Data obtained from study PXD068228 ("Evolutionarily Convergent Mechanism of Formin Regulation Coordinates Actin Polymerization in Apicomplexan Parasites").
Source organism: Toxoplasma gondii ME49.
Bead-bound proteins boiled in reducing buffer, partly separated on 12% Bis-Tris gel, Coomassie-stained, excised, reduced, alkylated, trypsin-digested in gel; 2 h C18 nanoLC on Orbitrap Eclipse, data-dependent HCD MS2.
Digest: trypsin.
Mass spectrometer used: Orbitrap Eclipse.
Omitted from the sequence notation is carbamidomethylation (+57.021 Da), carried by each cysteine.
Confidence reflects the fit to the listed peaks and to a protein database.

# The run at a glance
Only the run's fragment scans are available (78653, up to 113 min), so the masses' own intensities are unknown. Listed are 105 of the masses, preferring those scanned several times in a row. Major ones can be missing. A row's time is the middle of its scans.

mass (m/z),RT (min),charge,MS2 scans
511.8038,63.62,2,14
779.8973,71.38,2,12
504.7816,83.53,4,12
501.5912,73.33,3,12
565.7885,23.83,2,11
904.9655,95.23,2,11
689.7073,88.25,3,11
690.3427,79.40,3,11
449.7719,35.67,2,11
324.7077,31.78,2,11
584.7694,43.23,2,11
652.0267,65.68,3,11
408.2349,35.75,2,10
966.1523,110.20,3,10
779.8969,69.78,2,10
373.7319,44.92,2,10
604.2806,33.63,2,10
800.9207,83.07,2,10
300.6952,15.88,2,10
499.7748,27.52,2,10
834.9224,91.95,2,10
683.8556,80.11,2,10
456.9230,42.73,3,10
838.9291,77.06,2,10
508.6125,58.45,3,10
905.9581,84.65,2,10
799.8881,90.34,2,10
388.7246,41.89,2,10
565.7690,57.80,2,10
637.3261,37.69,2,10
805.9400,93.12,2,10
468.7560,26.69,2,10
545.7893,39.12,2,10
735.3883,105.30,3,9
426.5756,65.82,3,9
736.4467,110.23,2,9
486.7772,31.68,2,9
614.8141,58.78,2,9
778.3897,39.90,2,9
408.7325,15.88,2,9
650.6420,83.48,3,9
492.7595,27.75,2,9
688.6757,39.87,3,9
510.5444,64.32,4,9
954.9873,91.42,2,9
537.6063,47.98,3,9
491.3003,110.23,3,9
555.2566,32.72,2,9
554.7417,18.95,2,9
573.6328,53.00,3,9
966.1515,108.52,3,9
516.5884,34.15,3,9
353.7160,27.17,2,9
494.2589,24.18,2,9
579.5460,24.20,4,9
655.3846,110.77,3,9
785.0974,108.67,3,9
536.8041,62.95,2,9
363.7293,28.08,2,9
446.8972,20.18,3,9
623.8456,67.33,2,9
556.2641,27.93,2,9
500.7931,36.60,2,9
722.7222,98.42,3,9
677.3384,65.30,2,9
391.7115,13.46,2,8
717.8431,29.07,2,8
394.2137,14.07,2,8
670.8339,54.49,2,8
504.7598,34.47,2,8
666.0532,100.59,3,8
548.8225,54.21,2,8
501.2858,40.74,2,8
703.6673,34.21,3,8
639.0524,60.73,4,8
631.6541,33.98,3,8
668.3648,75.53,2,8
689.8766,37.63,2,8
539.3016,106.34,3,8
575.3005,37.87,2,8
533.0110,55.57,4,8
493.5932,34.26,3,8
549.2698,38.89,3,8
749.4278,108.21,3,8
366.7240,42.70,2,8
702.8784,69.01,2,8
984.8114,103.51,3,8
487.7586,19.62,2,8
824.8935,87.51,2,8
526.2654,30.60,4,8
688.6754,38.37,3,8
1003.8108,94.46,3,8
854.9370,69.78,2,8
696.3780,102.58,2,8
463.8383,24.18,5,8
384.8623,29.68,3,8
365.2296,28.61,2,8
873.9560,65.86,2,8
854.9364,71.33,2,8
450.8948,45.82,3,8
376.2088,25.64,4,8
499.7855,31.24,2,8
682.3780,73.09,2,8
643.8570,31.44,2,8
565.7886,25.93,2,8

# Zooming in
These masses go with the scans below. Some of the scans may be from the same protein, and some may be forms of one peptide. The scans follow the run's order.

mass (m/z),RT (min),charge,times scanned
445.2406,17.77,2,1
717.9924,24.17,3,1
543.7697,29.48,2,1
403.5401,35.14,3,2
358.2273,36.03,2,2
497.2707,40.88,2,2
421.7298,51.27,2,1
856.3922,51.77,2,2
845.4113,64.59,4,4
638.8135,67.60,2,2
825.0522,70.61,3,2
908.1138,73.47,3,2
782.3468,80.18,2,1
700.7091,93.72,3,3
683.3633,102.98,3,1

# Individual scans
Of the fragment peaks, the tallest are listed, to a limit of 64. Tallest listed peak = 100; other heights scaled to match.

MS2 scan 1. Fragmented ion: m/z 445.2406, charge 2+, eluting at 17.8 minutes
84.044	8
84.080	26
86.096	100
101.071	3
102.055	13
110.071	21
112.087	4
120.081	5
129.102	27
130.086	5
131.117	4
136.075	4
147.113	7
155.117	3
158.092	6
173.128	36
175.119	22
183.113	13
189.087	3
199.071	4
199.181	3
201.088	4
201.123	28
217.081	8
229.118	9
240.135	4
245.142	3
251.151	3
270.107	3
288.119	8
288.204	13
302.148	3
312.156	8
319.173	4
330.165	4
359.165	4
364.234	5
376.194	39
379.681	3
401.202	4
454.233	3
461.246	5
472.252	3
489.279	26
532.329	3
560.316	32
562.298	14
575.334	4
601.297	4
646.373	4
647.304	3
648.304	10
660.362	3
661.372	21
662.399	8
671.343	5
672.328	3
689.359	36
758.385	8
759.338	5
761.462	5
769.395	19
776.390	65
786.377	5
Ranking:
  LSEALGSGR - near certain
Peaks accounted for: 84.044 is E-H2O immonium, 86.096 is L/I immonium, 102.055 is E immonium, 112.087 is R-NH3 immonium, 158.092 is y1-NH3, 173.128 is a2, 175.119 is y1, 183.113 is b2-H2O, 189.087 is int SE-CO, 199.071 is int SE-H2O, 201.088 is int EA, 201.123 is b2, 217.081 is int SE, 245.142 is y5 2+, 270.107 is int SEA-H2O, 288.119 is int SEA, 302.148 is y3-NH3, 312.156 is b3-H2O, 319.173 is y3, 330.165 is b3, 359.165 is y4-NH3, 376.194 is y4, 401.202 is b4, 472.252 is y5-NH3, 489.279 is y5, 560.316 is y6, 671.343 is y7-H2O, 672.328 is y7-NH3, 689.359 is y7, 758.385 is y8-H2O, 776.390 is y8

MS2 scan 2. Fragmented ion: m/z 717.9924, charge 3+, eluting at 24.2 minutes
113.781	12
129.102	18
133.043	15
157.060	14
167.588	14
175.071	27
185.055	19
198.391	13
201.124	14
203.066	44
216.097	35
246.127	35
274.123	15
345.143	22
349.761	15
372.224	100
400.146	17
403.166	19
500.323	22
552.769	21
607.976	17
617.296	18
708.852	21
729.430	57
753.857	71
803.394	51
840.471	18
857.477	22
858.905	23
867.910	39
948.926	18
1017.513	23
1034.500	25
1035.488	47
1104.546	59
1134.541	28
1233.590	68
Ranking:
  DSSQEVCIESCQGTAKPQK - near certain
Peaks accounted for: 129.102 is y1-H2O, 133.043 is C(cam) immonium, 175.071 is a2, 185.055 is b2-H2O, 203.066 is b2, 216.097 is int SQ, 246.127 is int CI-CO, 274.123 is int CI, 345.143 is int SQE, 372.224 is y3, 400.146 is b4-H2O, 403.166 is int CIE, 500.323 is y4, 552.769 is y10 2+, 617.296 is y11 2+, 729.430 is y7, 753.857 is y13 2+, 803.394 is y14 2+, 857.477 is y8, 858.905 is y15-H2O 2+, 867.910 is y15 2+, 1017.513 is y9, 1104.546 is y10, 1233.590 is y11

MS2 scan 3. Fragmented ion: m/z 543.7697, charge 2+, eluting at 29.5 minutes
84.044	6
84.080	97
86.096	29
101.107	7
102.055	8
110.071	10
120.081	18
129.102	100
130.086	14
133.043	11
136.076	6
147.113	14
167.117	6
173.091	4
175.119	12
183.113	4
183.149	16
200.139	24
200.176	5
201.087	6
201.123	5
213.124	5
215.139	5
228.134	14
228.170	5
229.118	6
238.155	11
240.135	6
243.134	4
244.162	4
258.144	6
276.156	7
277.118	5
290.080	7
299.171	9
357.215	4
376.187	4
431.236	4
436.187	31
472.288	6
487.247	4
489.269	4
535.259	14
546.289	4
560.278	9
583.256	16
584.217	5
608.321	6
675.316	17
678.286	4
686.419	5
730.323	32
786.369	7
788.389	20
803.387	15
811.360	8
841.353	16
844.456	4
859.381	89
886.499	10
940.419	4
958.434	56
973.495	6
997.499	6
Ranking:
  KVEFFCEK - near certain
Peaks accounted for: 84.044 is E-H2O immonium, 84.080 is K-NH3 immonium, 101.107 is a1, 102.055 is E immonium, 120.081 is F immonium, 129.102 is y1-H2O, 130.086 is y1-NH3, 133.043 is C(cam) immonium, 147.113 is y1, 200.176 is a2, 228.170 is b2, 258.144 is y2-H2O, 276.156 is y2, 357.215 is b3, 376.187 is int VEF, 436.187 is y3, 535.259 is parent-NH3 2+, 583.256 is y4, 584.217 is int EFFC, 730.323 is y5, 841.353 is y6-H2O, 940.419 is b7, 958.434 is y7

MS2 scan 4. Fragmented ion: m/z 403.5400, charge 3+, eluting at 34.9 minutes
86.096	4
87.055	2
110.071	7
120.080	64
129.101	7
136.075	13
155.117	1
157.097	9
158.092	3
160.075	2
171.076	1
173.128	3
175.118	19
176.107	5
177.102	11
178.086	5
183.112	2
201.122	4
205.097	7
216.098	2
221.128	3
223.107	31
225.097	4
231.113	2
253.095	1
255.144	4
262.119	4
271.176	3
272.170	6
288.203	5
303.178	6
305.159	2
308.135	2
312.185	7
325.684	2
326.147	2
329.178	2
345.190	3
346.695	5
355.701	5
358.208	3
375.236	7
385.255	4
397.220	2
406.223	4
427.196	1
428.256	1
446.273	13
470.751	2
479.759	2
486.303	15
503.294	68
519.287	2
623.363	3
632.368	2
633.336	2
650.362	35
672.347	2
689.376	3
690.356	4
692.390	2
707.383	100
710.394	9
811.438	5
Ranking:
  SYFTSHTLPR - near certain
Peaks accounted for: 86.096 is L/I immonium, 110.071 is H immonium, 120.080 is F immonium, 136.075 is Y immonium, 158.092 is y1-NH3, 175.118 is y1, 223.107 is a2, 255.144 is y2-NH3, 272.170 is y2, 303.178 is y5-H2O 2+, 308.135 is int TSH-H2O, 312.185 is y5 2+, 326.147 is int TSH, 346.695 is y6-H2O 2+, 355.701 is y6 2+, 385.255 is y3, 397.220 is y7-H2O 2+, 406.223 is y7 2+, 427.196 is int TSHT, 470.751 is y8-H2O 2+, 479.759 is y8 2+, 486.303 is y4, 623.363 is y5, 692.390 is y6-H2O, 710.394 is y6, 811.438 is y7
Likely co-fragmented peptide: VGFGASIR (2+), giving 157.097 is b2, 288.203 is y2, 375.236 is y3, 446.273 is y4, 503.294 is y5, 650.362 is y6, 707.383 is y7

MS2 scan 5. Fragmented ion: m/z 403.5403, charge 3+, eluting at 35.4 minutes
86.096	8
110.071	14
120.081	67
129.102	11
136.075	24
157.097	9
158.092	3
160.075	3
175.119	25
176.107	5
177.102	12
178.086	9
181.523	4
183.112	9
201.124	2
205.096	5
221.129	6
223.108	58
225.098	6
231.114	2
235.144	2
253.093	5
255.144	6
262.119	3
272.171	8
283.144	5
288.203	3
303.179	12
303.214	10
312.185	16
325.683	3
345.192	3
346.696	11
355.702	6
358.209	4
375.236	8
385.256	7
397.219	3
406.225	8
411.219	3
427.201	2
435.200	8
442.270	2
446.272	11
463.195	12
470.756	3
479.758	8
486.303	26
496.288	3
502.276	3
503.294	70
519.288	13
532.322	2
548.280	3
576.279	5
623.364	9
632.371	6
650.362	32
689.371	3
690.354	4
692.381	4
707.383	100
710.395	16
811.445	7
Same precursor as scan 4 and at about the same time. Shared peaks include that scan's y4, y5, y5 2+, y6, y6 2+, y7, y7 2+ and y8 2+.
Ranking:
  SYFTSHTLPR - near certain
Peaks accounted for: 86.096 is L/I immonium, 110.071 is H immonium, 120.081 is F immonium, 136.075 is Y immonium, 158.092 is y1-NH3, 175.119 is y1, 223.108 is a2, 225.098 is int SH, 235.144 is y4-NH3 2+, 255.144 is y2-NH3, 272.171 is y2, 303.179 is y5-H2O 2+, 312.185 is y5 2+, 346.696 is y6-H2O 2+, 355.702 is y6 2+, 385.256 is y3, 397.219 is y7-H2O 2+, 406.225 is y7 2+, 470.756 is y8-H2O 2+, 479.758 is y8 2+, 486.303 is y4, 623.364 is y5, 692.381 is y6-H2O, 710.395 is y6, 811.445 is y7
Likely co-fragmented peptide: VGFGASIR (2+), giving 157.097 is b2, 288.203 is y2, 375.236 is y3, 446.272 is y4, 503.294 is y5, 650.362 is y6, 707.383 is y7

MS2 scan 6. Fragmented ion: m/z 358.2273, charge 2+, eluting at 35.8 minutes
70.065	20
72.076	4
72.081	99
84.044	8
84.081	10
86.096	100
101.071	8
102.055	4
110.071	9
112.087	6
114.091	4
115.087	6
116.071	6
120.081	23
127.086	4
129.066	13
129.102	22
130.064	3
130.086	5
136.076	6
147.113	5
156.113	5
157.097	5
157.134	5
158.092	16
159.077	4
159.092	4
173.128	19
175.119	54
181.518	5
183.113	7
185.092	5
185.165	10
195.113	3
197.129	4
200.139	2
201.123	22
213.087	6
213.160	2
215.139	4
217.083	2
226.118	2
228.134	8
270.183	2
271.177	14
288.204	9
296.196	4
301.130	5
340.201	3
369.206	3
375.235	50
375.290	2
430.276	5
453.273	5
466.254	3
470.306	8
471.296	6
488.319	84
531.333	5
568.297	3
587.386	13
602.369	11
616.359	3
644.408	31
Ranking:
  AGVLSLR - near certain
Peaks accounted for: 72.081 is V immonium, 86.096 is L/I immonium, 101.071 is a2, 112.087 is R-NH3 immonium, 129.066 is b2, 129.102 is int GV-CO, 157.097 is int GV, 158.092 is y1-NH3, 173.128 is int LS-CO, 175.119 is y1, 183.113 is int LS-H2O, 185.165 is int VL-CO, 200.139 is a3, 201.123 is int LS, 213.160 is int VL, 228.134 is b3, 270.183 is int GVL, 271.177 is y2-NH3, 288.204 is y2, 375.235 is y3, 470.306 is y4-H2O, 471.296 is y4-NH3, 488.319 is y4, 587.386 is y5, 644.408 is y6

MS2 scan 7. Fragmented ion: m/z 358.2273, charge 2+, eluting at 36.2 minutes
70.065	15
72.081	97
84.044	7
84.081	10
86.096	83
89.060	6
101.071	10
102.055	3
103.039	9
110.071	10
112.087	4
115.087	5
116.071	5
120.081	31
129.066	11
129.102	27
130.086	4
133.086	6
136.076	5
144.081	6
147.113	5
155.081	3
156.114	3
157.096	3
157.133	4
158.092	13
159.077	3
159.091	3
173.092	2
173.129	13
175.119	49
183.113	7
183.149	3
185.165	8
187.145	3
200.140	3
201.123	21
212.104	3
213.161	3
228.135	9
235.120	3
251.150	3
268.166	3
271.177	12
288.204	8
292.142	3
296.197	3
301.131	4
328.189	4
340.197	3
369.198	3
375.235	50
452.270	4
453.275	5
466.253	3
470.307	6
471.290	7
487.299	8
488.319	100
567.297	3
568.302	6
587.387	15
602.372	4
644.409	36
The same precursor as scan 6 and at about the same time. Shared peaks include scan 6's b2, b3, y1, y2, y3, y4, y5 and y6.
Ranking:
  AGVLSLR - near certain
Peaks accounted for: 72.081 is V immonium, 86.096 is L/I immonium, 101.071 is a2, 112.087 is R-NH3 immonium, 129.066 is b2, 129.102 is int GV-CO, 157.096 is int GV, 158.092 is y1-NH3, 173.129 is int LS-CO, 175.119 is y1, 183.113 is int LS-H2O, 185.165 is int VL-CO, 200.140 is a3, 201.123 is int LS, 213.161 is int VL, 228.135 is b3, 271.177 is y2-NH3, 288.204 is y2, 375.235 is y3, 470.307 is y4-H2O, 471.290 is y4-NH3, 488.319 is y4, 587.387 is y5, 644.409 is y6

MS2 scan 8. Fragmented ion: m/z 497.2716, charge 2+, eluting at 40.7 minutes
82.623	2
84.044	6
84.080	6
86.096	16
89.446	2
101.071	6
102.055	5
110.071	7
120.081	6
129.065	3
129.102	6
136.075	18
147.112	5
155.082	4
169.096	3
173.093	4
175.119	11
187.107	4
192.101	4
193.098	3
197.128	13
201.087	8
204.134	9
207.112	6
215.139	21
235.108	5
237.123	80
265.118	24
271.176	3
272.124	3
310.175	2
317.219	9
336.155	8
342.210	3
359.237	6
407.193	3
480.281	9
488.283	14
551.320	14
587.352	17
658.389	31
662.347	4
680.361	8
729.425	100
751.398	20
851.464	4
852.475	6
Ranking:
  TYAAVEALR - near certain
Peaks accounted for: 84.044 is E-H2O immonium, 86.096 is L/I immonium, 102.055 is E immonium, 136.075 is Y immonium, 173.093 is int EA-CO, 175.119 is y1, 201.087 is int EA, 207.112 is int YA-CO, 235.108 is int YA, 237.123 is a2, 265.118 is b2, 271.176 is y2-NH3, 336.155 is b3, 342.210 is y3-NH3, 359.237 is y3, 407.193 is b4, 488.283 is y4, 587.352 is y5, 658.389 is y6, 729.425 is y7
Likely co-fragmented peptide: EIAEAYLGK (2+), giving 147.112 is y1, 204.134 is y2, 317.219 is y3, 480.281 is y4, 551.320 is y5, 680.361 is y6, 751.398 is y7

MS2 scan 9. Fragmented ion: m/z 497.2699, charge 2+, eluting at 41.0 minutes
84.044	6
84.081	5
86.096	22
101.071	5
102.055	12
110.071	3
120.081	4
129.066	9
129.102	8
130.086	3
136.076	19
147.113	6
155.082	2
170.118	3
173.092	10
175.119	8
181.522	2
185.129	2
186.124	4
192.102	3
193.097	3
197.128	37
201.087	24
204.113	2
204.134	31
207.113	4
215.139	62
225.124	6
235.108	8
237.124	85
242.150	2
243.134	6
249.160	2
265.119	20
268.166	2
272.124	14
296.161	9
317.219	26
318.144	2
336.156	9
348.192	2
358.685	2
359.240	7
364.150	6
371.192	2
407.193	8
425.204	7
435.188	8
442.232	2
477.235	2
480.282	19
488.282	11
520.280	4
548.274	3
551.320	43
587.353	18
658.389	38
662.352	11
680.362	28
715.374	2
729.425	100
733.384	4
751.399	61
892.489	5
The same precursor as scan 8 and at about the same time. Shared peaks include that scan's b3, b4, y1, y3, y4, y5, y6 and y7.
Ranking:
  TYAAVEALR - very likely
Peaks accounted for: 84.044 is E-H2O immonium, 86.096 is L/I immonium, 102.055 is E immonium, 136.076 is Y immonium, 175.119 is y1, 237.124 is a2, 242.150 is int AAV, 265.119 is b2, 318.144 is b3-H2O, 336.156 is b3, 359.240 is y3, 371.192 is int AAVE, 407.193 is b4, 488.282 is y4, 587.353 is y5, 658.389 is y6, 729.425 is y7, 892.489 is y8
Likely co-fragmented peptide: EIAEAYLGK (2+), giving 147.113 is y1, 204.134 is y2, 243.134 is b2, 317.219 is y3, 480.282 is y4, 551.320 is y5, 680.362 is y6, 751.399 is y7

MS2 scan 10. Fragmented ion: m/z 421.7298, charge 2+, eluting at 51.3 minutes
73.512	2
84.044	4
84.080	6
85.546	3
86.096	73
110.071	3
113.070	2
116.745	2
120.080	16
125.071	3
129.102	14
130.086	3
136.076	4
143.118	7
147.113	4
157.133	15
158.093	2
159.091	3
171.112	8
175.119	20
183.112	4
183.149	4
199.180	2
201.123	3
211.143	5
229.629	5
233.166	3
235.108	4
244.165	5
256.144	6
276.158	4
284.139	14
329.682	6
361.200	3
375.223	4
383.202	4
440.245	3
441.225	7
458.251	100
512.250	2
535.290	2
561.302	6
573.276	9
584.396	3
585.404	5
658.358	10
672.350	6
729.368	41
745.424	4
Ranking:
  LGVDPWR - near certain
Peaks accounted for: 86.096 is L/I immonium, 143.118 is a2, 158.093 is y1-NH3, 159.091 is W immonium, 171.112 is b2, 175.119 is y1, 256.144 is int PW-CO, 284.139 is int PW, 361.200 is y2, 441.225 is y3-NH3, 458.251 is y3, 573.276 is y4, 672.350 is y5, 729.368 is y6

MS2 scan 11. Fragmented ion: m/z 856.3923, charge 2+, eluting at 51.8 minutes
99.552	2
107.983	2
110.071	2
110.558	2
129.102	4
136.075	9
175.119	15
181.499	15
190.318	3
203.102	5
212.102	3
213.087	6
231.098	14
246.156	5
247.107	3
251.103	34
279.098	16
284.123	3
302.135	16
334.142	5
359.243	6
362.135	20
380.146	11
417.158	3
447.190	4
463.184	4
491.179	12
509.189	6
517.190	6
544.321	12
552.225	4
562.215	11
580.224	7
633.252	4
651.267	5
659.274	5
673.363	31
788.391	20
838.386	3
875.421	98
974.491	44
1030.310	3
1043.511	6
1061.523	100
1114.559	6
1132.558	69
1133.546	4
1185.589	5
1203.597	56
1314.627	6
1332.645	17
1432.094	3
Ranking:
  DYTEAASVSDENAIAR - near certain
Peaks accounted for: 136.075 is Y immonium, 175.119 is y1, 203.102 is int TE-CO, 213.087 is int TE-H2O, 231.098 is int TE, 246.156 is y2, 251.103 is a2, 279.098 is b2, 284.123 is int TEA-H2O, 302.135 is int TEA, 359.243 is y3, 362.135 is b3-H2O, 380.146 is b3, 491.179 is b4-H2O, 509.189 is b4, 544.321 is y5, 562.215 is b5-H2O, 580.224 is b5, 633.252 is b6-H2O, 651.267 is b6, 673.363 is y6, 788.391 is y7, 875.421 is y8, 974.491 is y9, 1043.511 is y10-H2O, 1061.523 is y10, 1114.559 is y11-H2O, 1132.558 is y11, 1185.589 is y12-H2O, 1203.597 is y12, 1314.627 is y13-H2O, 1332.645 is y13

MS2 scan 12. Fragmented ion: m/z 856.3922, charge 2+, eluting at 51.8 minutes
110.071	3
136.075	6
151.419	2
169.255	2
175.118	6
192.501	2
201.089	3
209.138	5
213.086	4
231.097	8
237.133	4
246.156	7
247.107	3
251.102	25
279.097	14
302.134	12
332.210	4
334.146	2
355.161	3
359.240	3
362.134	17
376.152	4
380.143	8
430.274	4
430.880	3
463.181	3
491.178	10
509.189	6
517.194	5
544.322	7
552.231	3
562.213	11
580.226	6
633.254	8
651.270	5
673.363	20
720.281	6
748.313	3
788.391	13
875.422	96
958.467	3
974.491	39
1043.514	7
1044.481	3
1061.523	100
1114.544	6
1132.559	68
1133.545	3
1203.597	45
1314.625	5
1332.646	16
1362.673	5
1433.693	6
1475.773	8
Same precursor as scan 11 and at about the same time. Recurring here: that scan's y6, y7, y8, y9, y10, y11, y12 and y13.
Ranking:
  DYTEAASVSDENAIAR - near certain
Peaks accounted for: 136.075 is Y immonium, 175.118 is y1, 213.086 is int TE-H2O, 231.097 is int TE, 246.156 is y2, 251.102 is a2, 279.097 is b2, 302.134 is int TEA, 359.240 is y3, 362.134 is b3-H2O, 380.143 is b3, 430.274 is y4, 491.178 is b4-H2O, 509.189 is b4, 544.322 is y5, 552.231 is a5, 562.213 is b5-H2O, 580.226 is b5, 633.254 is b6-H2O, 651.270 is b6, 673.363 is y6, 720.281 is b7-H2O, 788.391 is y7, 875.422 is y8, 974.491 is y9, 1043.514 is y10-H2O, 1061.523 is y10, 1114.544 is y11-H2O, 1132.559 is y11, 1203.597 is y12, 1314.625 is y13-H2O, 1332.646 is y13, 1433.693 is y14

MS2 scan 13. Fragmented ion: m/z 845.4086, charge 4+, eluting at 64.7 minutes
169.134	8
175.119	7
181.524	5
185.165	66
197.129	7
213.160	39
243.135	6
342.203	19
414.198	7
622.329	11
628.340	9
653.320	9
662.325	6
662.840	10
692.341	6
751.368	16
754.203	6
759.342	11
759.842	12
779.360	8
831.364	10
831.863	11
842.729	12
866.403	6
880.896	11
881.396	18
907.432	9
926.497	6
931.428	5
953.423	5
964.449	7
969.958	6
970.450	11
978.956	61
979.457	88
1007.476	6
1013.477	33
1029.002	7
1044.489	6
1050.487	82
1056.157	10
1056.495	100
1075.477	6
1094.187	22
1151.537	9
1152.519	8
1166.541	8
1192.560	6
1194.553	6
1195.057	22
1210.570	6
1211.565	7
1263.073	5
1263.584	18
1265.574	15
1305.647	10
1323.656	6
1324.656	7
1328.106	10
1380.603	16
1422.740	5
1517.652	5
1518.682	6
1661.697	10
Ranking:
  VLEVNAVEHGSSTVPVVGSHDNTPSDEANYVR - near certain
Peaks accounted for: 169.134 is int VP-CO, 175.119 is y1, 185.165 is a2, 197.129 is int VP, 213.160 is b2, 243.135 is int LE, 342.203 is b3, 414.198 is int EVNA, 622.329 is y5, 653.320 is b13-H2O 2+, 662.325 is b13 2+, 751.368 is y6, 759.342 is y13 2+, 759.842 is y13 2+ iso1, 831.364 is y15 2+, 831.863 is y15 2+ iso1, 866.403 is y7, 880.896 is y16 2+, 881.396 is y16 2+ iso1, 953.423 is y8, 969.958 is y18-H2O 2+, 970.450 is y18-NH3 2+, 978.956 is y18 2+, 979.457 is y18 2+ iso1, 1050.487 is y9, 1056.157 is y30 3+, 1151.537 is y10, 1194.553 is y23 2+, 1263.073 is y24 2+, 1265.574 is y11, 1305.647 is b13-H2O, 1323.656 is b13, 1324.656 is b13 iso1, 1380.603 is y12, 1422.740 is b14, 1517.652 is y13, 1661.697 is y15

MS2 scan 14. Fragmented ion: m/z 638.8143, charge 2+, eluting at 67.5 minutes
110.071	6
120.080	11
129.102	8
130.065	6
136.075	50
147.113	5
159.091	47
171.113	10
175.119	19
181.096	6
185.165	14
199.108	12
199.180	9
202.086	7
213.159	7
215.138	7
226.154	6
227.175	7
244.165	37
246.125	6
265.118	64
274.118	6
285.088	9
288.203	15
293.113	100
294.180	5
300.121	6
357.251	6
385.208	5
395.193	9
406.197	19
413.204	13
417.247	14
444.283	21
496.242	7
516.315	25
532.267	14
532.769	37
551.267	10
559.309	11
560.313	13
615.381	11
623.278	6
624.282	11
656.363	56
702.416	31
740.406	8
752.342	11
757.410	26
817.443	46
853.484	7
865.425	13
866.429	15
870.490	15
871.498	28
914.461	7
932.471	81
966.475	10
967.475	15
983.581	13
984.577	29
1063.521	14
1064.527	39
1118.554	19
Ranking:
  ASWDDSVVEIR - near certain
Peaks accounted for: 159.091 is W immonium, 175.119 is y1, 288.203 is y2, 417.247 is y3, 516.315 is y4, 551.267 is y9-NH3 2+, 615.381 is y5, 702.416 is y6, 817.443 is y7, 914.461 is y8-H2O, 932.471 is y8, 1118.554 is y9

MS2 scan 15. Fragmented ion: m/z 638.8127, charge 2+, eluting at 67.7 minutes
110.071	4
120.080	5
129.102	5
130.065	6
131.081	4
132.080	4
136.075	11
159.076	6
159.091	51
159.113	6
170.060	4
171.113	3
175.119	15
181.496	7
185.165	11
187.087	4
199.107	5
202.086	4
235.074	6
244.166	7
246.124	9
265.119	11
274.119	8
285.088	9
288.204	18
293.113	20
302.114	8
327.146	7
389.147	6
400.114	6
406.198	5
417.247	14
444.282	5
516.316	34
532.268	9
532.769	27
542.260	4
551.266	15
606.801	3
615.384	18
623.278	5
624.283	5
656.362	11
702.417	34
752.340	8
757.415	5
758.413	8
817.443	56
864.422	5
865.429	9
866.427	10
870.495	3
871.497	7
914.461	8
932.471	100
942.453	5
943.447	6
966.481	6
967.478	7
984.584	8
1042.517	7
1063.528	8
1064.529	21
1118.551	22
Same precursor as scan 14 and at about the same time. Recurring here: scan 14's y2, y3, y4, y5, y6, y7, y8 and y9.
Ranking:
  ASWDDSVVEIR - near certain
Peaks accounted for: 131.081 is a2, 159.076 is b2, 159.091 is W immonium, 175.119 is y1, 246.124 is int SW-CO, 274.119 is int SW, 288.204 is y2, 302.114 is int WD, 327.146 is b3-H2O, 389.147 is int SWD, 417.247 is y3, 516.316 is y4, 551.266 is y9-NH3 2+, 615.384 is y5, 702.417 is y6, 817.443 is y7, 914.461 is y8-H2O, 932.471 is y8, 1118.551 is y9

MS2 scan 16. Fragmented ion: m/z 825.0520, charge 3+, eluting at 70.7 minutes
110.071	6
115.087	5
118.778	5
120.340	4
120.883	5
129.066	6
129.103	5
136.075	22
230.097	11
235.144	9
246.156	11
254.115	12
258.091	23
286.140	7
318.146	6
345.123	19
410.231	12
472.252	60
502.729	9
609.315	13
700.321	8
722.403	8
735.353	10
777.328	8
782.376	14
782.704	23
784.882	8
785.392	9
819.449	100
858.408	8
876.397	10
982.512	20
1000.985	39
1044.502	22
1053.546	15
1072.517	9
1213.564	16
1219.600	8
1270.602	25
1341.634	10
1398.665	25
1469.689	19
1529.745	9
Ranking:
  GAPCSPTSFVAGAGCAYPLHPEAR - near certain
Peaks accounted for: 110.071 is H immonium, 129.066 is b2, 136.075 is Y immonium, 230.097 is int PC-CO, 246.156 is y2, 258.091 is int PC, 286.140 is int SPT, 345.123 is int PCS, 410.231 is y7 2+, 472.252 is y4, 609.315 is y5, 722.403 is y6, 735.353 is y14 2+, 784.882 is y15 2+, 819.449 is y7, 858.408 is y16 2+, 982.512 is y8, 1000.985 is y19 2+, 1044.502 is y20 2+, 1053.546 is y9, 1213.564 is y10, 1270.602 is y11, 1341.634 is y12, 1398.665 is y13, 1469.689 is y14

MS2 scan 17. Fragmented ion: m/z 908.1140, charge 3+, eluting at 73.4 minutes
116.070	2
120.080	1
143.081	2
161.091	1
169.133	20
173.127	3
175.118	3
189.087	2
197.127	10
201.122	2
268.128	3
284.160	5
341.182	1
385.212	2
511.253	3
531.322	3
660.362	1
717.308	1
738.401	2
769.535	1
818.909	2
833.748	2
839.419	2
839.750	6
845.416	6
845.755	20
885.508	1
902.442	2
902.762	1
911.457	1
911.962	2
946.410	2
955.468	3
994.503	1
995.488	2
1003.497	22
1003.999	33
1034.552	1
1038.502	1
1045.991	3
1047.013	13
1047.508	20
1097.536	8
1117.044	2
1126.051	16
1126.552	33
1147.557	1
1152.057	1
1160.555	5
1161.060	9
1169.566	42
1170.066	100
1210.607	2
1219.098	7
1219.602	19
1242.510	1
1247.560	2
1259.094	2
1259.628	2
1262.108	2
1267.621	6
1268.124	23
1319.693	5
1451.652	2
Ranking:
  STPVSGTSPSWCRPSTGAFVETAALR - near certain
Peaks accounted for: 120.080 is F immonium, 161.091 is a2, 175.118 is y1, 189.087 is b2, 268.128 is b3-H2O, 284.160 is int PVS, 341.182 is int PVSG, 385.212 is b4, 511.253 is b6-H2O, 531.322 is y5, 660.362 is y6, 738.401 is y14 2+, 845.416 is y24 3+, 902.442 is parent-NH3 3+, 911.457 is y16 2+, 911.962 is y16 2+ iso1, 994.503 is y18-H2O 2+, 1003.497 is y18 2+, 1003.999 is y18 2+ iso1, 1034.552 is y10, 1038.502 is y19-NH3 2+, 1047.013 is y19 2+, 1047.508 is y19 2+ iso1, 1097.536 is y20 2+, 1117.044 is y21-H2O 2+, 1126.051 is y21 2+, 1126.552 is y21 2+ iso1, 1160.555 is y22-H2O 2+, 1161.060 is y22-NH3 2+, 1169.566 is y22 2+, 1170.066 is y22 2+ iso1, 1219.098 is y23 2+, 1219.602 is y23 2+ iso1, 1259.094 is y24-NH3 2+, 1267.621 is y24 2+, 1319.693 is y13

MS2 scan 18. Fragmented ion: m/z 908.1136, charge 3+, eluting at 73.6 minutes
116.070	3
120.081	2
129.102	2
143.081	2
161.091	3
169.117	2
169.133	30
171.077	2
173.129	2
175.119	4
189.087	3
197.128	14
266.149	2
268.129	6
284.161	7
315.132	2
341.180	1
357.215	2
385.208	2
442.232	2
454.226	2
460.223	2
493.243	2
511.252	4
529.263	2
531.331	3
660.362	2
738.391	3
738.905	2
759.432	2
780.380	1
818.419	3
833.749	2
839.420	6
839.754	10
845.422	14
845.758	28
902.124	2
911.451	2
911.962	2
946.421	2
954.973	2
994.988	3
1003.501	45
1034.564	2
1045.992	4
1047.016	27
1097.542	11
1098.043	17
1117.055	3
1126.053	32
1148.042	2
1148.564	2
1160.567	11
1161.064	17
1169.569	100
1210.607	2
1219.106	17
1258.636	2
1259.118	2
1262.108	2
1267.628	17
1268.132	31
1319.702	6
The same precursor as scan 17 and at about the same time. Shared peaks include scan 17's y18 2+, y19 2+, y20 2+, y21 2+, y22 2+, y23 2+, y24 2+ and y24 3+.
Ranking:
  STPVSGTSPSWCRPSTGAFVETAALR - near certain
Peaks accounted for: 120.081 is F immonium, 143.081 is int AA, 161.091 is a2, 169.133 is int PV-CO, 171.077 is b2-H2O, 175.119 is y1, 189.087 is b2, 197.128 is int PV, 266.149 is int PVS-H2O, 268.129 is b3-H2O, 284.161 is int PVS, 341.180 is int PVSG, 357.215 is a4, 385.208 is b4, 442.232 is int PVSGT, 454.226 is b5-H2O, 511.252 is b6-H2O, 529.263 is b6, 531.331 is y5, 660.362 is y6, 759.432 is y7, 818.419 is y15 2+, 845.422 is y24 3+, 845.758 is y24 3+ iso1, 911.451 is y16 2+, 954.973 is y17 2+, 994.988 is y18-NH3 2+, 1003.501 is y18 2+, 1034.564 is y10, 1047.016 is y19 2+, 1097.542 is y20 2+, 1098.043 is y20 2+ iso1, 1117.055 is y21-H2O 2+, 1126.053 is y21 2+, 1160.567 is y22-H2O 2+, 1161.064 is y22-NH3 2+, 1169.569 is y22 2+, 1219.106 is y23 2+, 1258.636 is y24-H2O 2+, 1259.118 is y24-NH3 2+, 1267.628 is y24 2+, 1268.132 is y24 2+ iso1, 1319.702 is y13

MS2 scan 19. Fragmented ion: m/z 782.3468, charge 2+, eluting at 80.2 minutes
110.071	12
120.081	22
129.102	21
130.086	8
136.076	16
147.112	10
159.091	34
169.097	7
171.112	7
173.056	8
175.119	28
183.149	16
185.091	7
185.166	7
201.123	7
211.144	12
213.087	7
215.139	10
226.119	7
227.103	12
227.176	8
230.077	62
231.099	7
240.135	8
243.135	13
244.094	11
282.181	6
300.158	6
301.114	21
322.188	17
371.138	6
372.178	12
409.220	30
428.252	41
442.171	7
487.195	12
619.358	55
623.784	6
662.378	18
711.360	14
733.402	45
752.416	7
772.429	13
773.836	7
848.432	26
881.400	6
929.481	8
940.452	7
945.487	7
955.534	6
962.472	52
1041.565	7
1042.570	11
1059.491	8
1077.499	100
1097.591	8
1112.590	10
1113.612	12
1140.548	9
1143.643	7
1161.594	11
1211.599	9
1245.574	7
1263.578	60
Ranking:
  DGGAWDNDNPLSFR - near certain
Peaks accounted for: 120.081 is F immonium, 159.091 is W immonium, 173.056 is b2, 175.119 is y1, 183.149 is int PL-CO, 201.123 is int LS, 211.144 is int PL, 230.077 is b3, 301.114 is b4, 322.188 is y2, 409.220 is y3, 487.195 is b5, 619.358 is y5, 623.784 is y10-NH3 2+, 733.402 is y6, 773.836 is parent-NH3 2+, 848.432 is y7, 962.472 is y8, 1059.491 is y9-H2O, 1077.499 is y9, 1245.574 is y10-H2O, 1263.578 is y10

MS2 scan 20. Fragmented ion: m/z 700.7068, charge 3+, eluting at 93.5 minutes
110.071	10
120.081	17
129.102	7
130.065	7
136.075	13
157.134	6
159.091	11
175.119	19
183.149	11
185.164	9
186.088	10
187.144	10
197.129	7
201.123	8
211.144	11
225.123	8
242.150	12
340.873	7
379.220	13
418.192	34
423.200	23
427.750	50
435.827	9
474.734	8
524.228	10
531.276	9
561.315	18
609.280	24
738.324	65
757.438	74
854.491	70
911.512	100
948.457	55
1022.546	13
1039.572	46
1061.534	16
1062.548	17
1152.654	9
Ranking:
  VDHAWEPLLQGPPVTVWR - near certain
Peaks accounted for: 110.071 is H immonium, 159.091 is W immonium, 175.119 is y1, 183.149 is int PL-CO, 186.088 is int QG, 197.129 is int PV, 201.123 is int VT, 211.144 is int PL, 242.150 is int LQ, 379.220 is y6 2+, 418.192 is b7 2+, 423.200 is b4, 427.750 is y7 2+, 474.734 is b8 2+, 524.228 is int HAWE, 531.276 is b9 2+, 561.315 is y4, 609.280 is b5, 738.324 is b6, 757.438 is y6, 854.491 is y7, 911.512 is y8, 948.457 is b8, 1022.546 is y9-NH3, 1039.572 is y9, 1152.654 is y10

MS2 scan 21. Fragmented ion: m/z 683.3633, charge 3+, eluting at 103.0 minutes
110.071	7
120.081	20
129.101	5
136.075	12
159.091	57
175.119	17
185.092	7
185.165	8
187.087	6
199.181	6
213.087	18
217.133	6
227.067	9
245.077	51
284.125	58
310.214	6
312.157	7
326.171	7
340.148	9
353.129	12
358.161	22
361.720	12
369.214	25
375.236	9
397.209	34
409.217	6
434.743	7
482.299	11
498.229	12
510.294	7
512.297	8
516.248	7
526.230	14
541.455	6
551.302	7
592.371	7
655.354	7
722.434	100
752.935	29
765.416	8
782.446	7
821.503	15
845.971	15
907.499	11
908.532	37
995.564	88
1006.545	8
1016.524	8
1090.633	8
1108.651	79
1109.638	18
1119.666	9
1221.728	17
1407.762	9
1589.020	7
Ranking:
  EDLWPDAILSSVPLHTVR - near certain
Peaks accounted for: 110.071 is H immonium, 159.091 is W immonium, 175.119 is y1, 185.092 is int PD-CO, 213.087 is int PD, 227.067 is b2-H2O, 245.077 is b2, 284.125 is int PDA, 310.214 is int VPL, 340.148 is b3-H2O, 358.161 is b3, 361.720 is y6 2+, 375.236 is y3, 397.209 is int PDAI, 510.294 is int PDAIL, 512.297 is y4, 526.230 is b4-H2O, 722.434 is y6, 752.935 is y14 2+, 821.503 is y7, 845.971 is y15 2+, 908.532 is y8, 995.564 is y9, 1090.633 is y10-H2O, 1108.651 is y10, 1221.728 is y11

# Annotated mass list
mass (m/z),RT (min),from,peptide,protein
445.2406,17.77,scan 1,LSEALGSGR,START domain-containing protein (S8G6G5)
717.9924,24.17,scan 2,DSSQEVCIESCQGTAKPQK,START domain-containing protein (S8G6G5)
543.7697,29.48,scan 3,KVEFFCEK,START domain-containing protein (S8G6G5)
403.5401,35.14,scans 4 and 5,SYFTSHTLPR,START domain-containing protein (S8G6G5)
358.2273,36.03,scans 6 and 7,AGVLSLR,START domain-containing protein (S8G6G5)
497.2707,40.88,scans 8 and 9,TYAAVEALR,START domain-containing protein (S8G6G5)
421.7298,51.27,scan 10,LGVDPWR,START domain-containing protein (S8G6G5)
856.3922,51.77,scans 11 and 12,DYTEAASVSDENAIAR,START domain-containing protein (S8G6G5)
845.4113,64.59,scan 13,VLEVNAVEHGSSTVPVVGSHDNTPSDEANYVR,START domain-containing protein (S8G6G5)
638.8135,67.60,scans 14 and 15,ASWDDSVVEIR,START domain-containing protein (S8G6G5)
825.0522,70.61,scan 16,GAPCSPTSFVAGAGCAYPLHPEAR,START domain-containing protein (S8G6G5)
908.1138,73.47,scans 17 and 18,STPVSGTSPSWCRPSTGAFVETAALR,START domain-containing protein (S8G6G5)
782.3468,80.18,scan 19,DGGAWDNDNPLSFR,START domain-containing protein (S8G6G5)
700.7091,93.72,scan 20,VDHAWEPLLQGPPVTVWR,START domain-containing protein (S8G6G5)
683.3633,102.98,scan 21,EDLWPDAILSSVPLHTVR,START domain-containing protein (S8G6G5)

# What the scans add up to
- Scans 1, 2, 3, 4, 5, 6, 7, 8, 9, 10, 11, 12, 13, 14, 15, 16, 17, 18, 19, 20 and 21: 15 peptides of START domain-containing protein (TGME49_228130, S8G6G5). These scans cover residues 20-37, 73-115, 252-261, 410-453, 461-484, 538-563, 623-630, 656-669, 675-690, 695-701 and 740-757 of its 761 residues.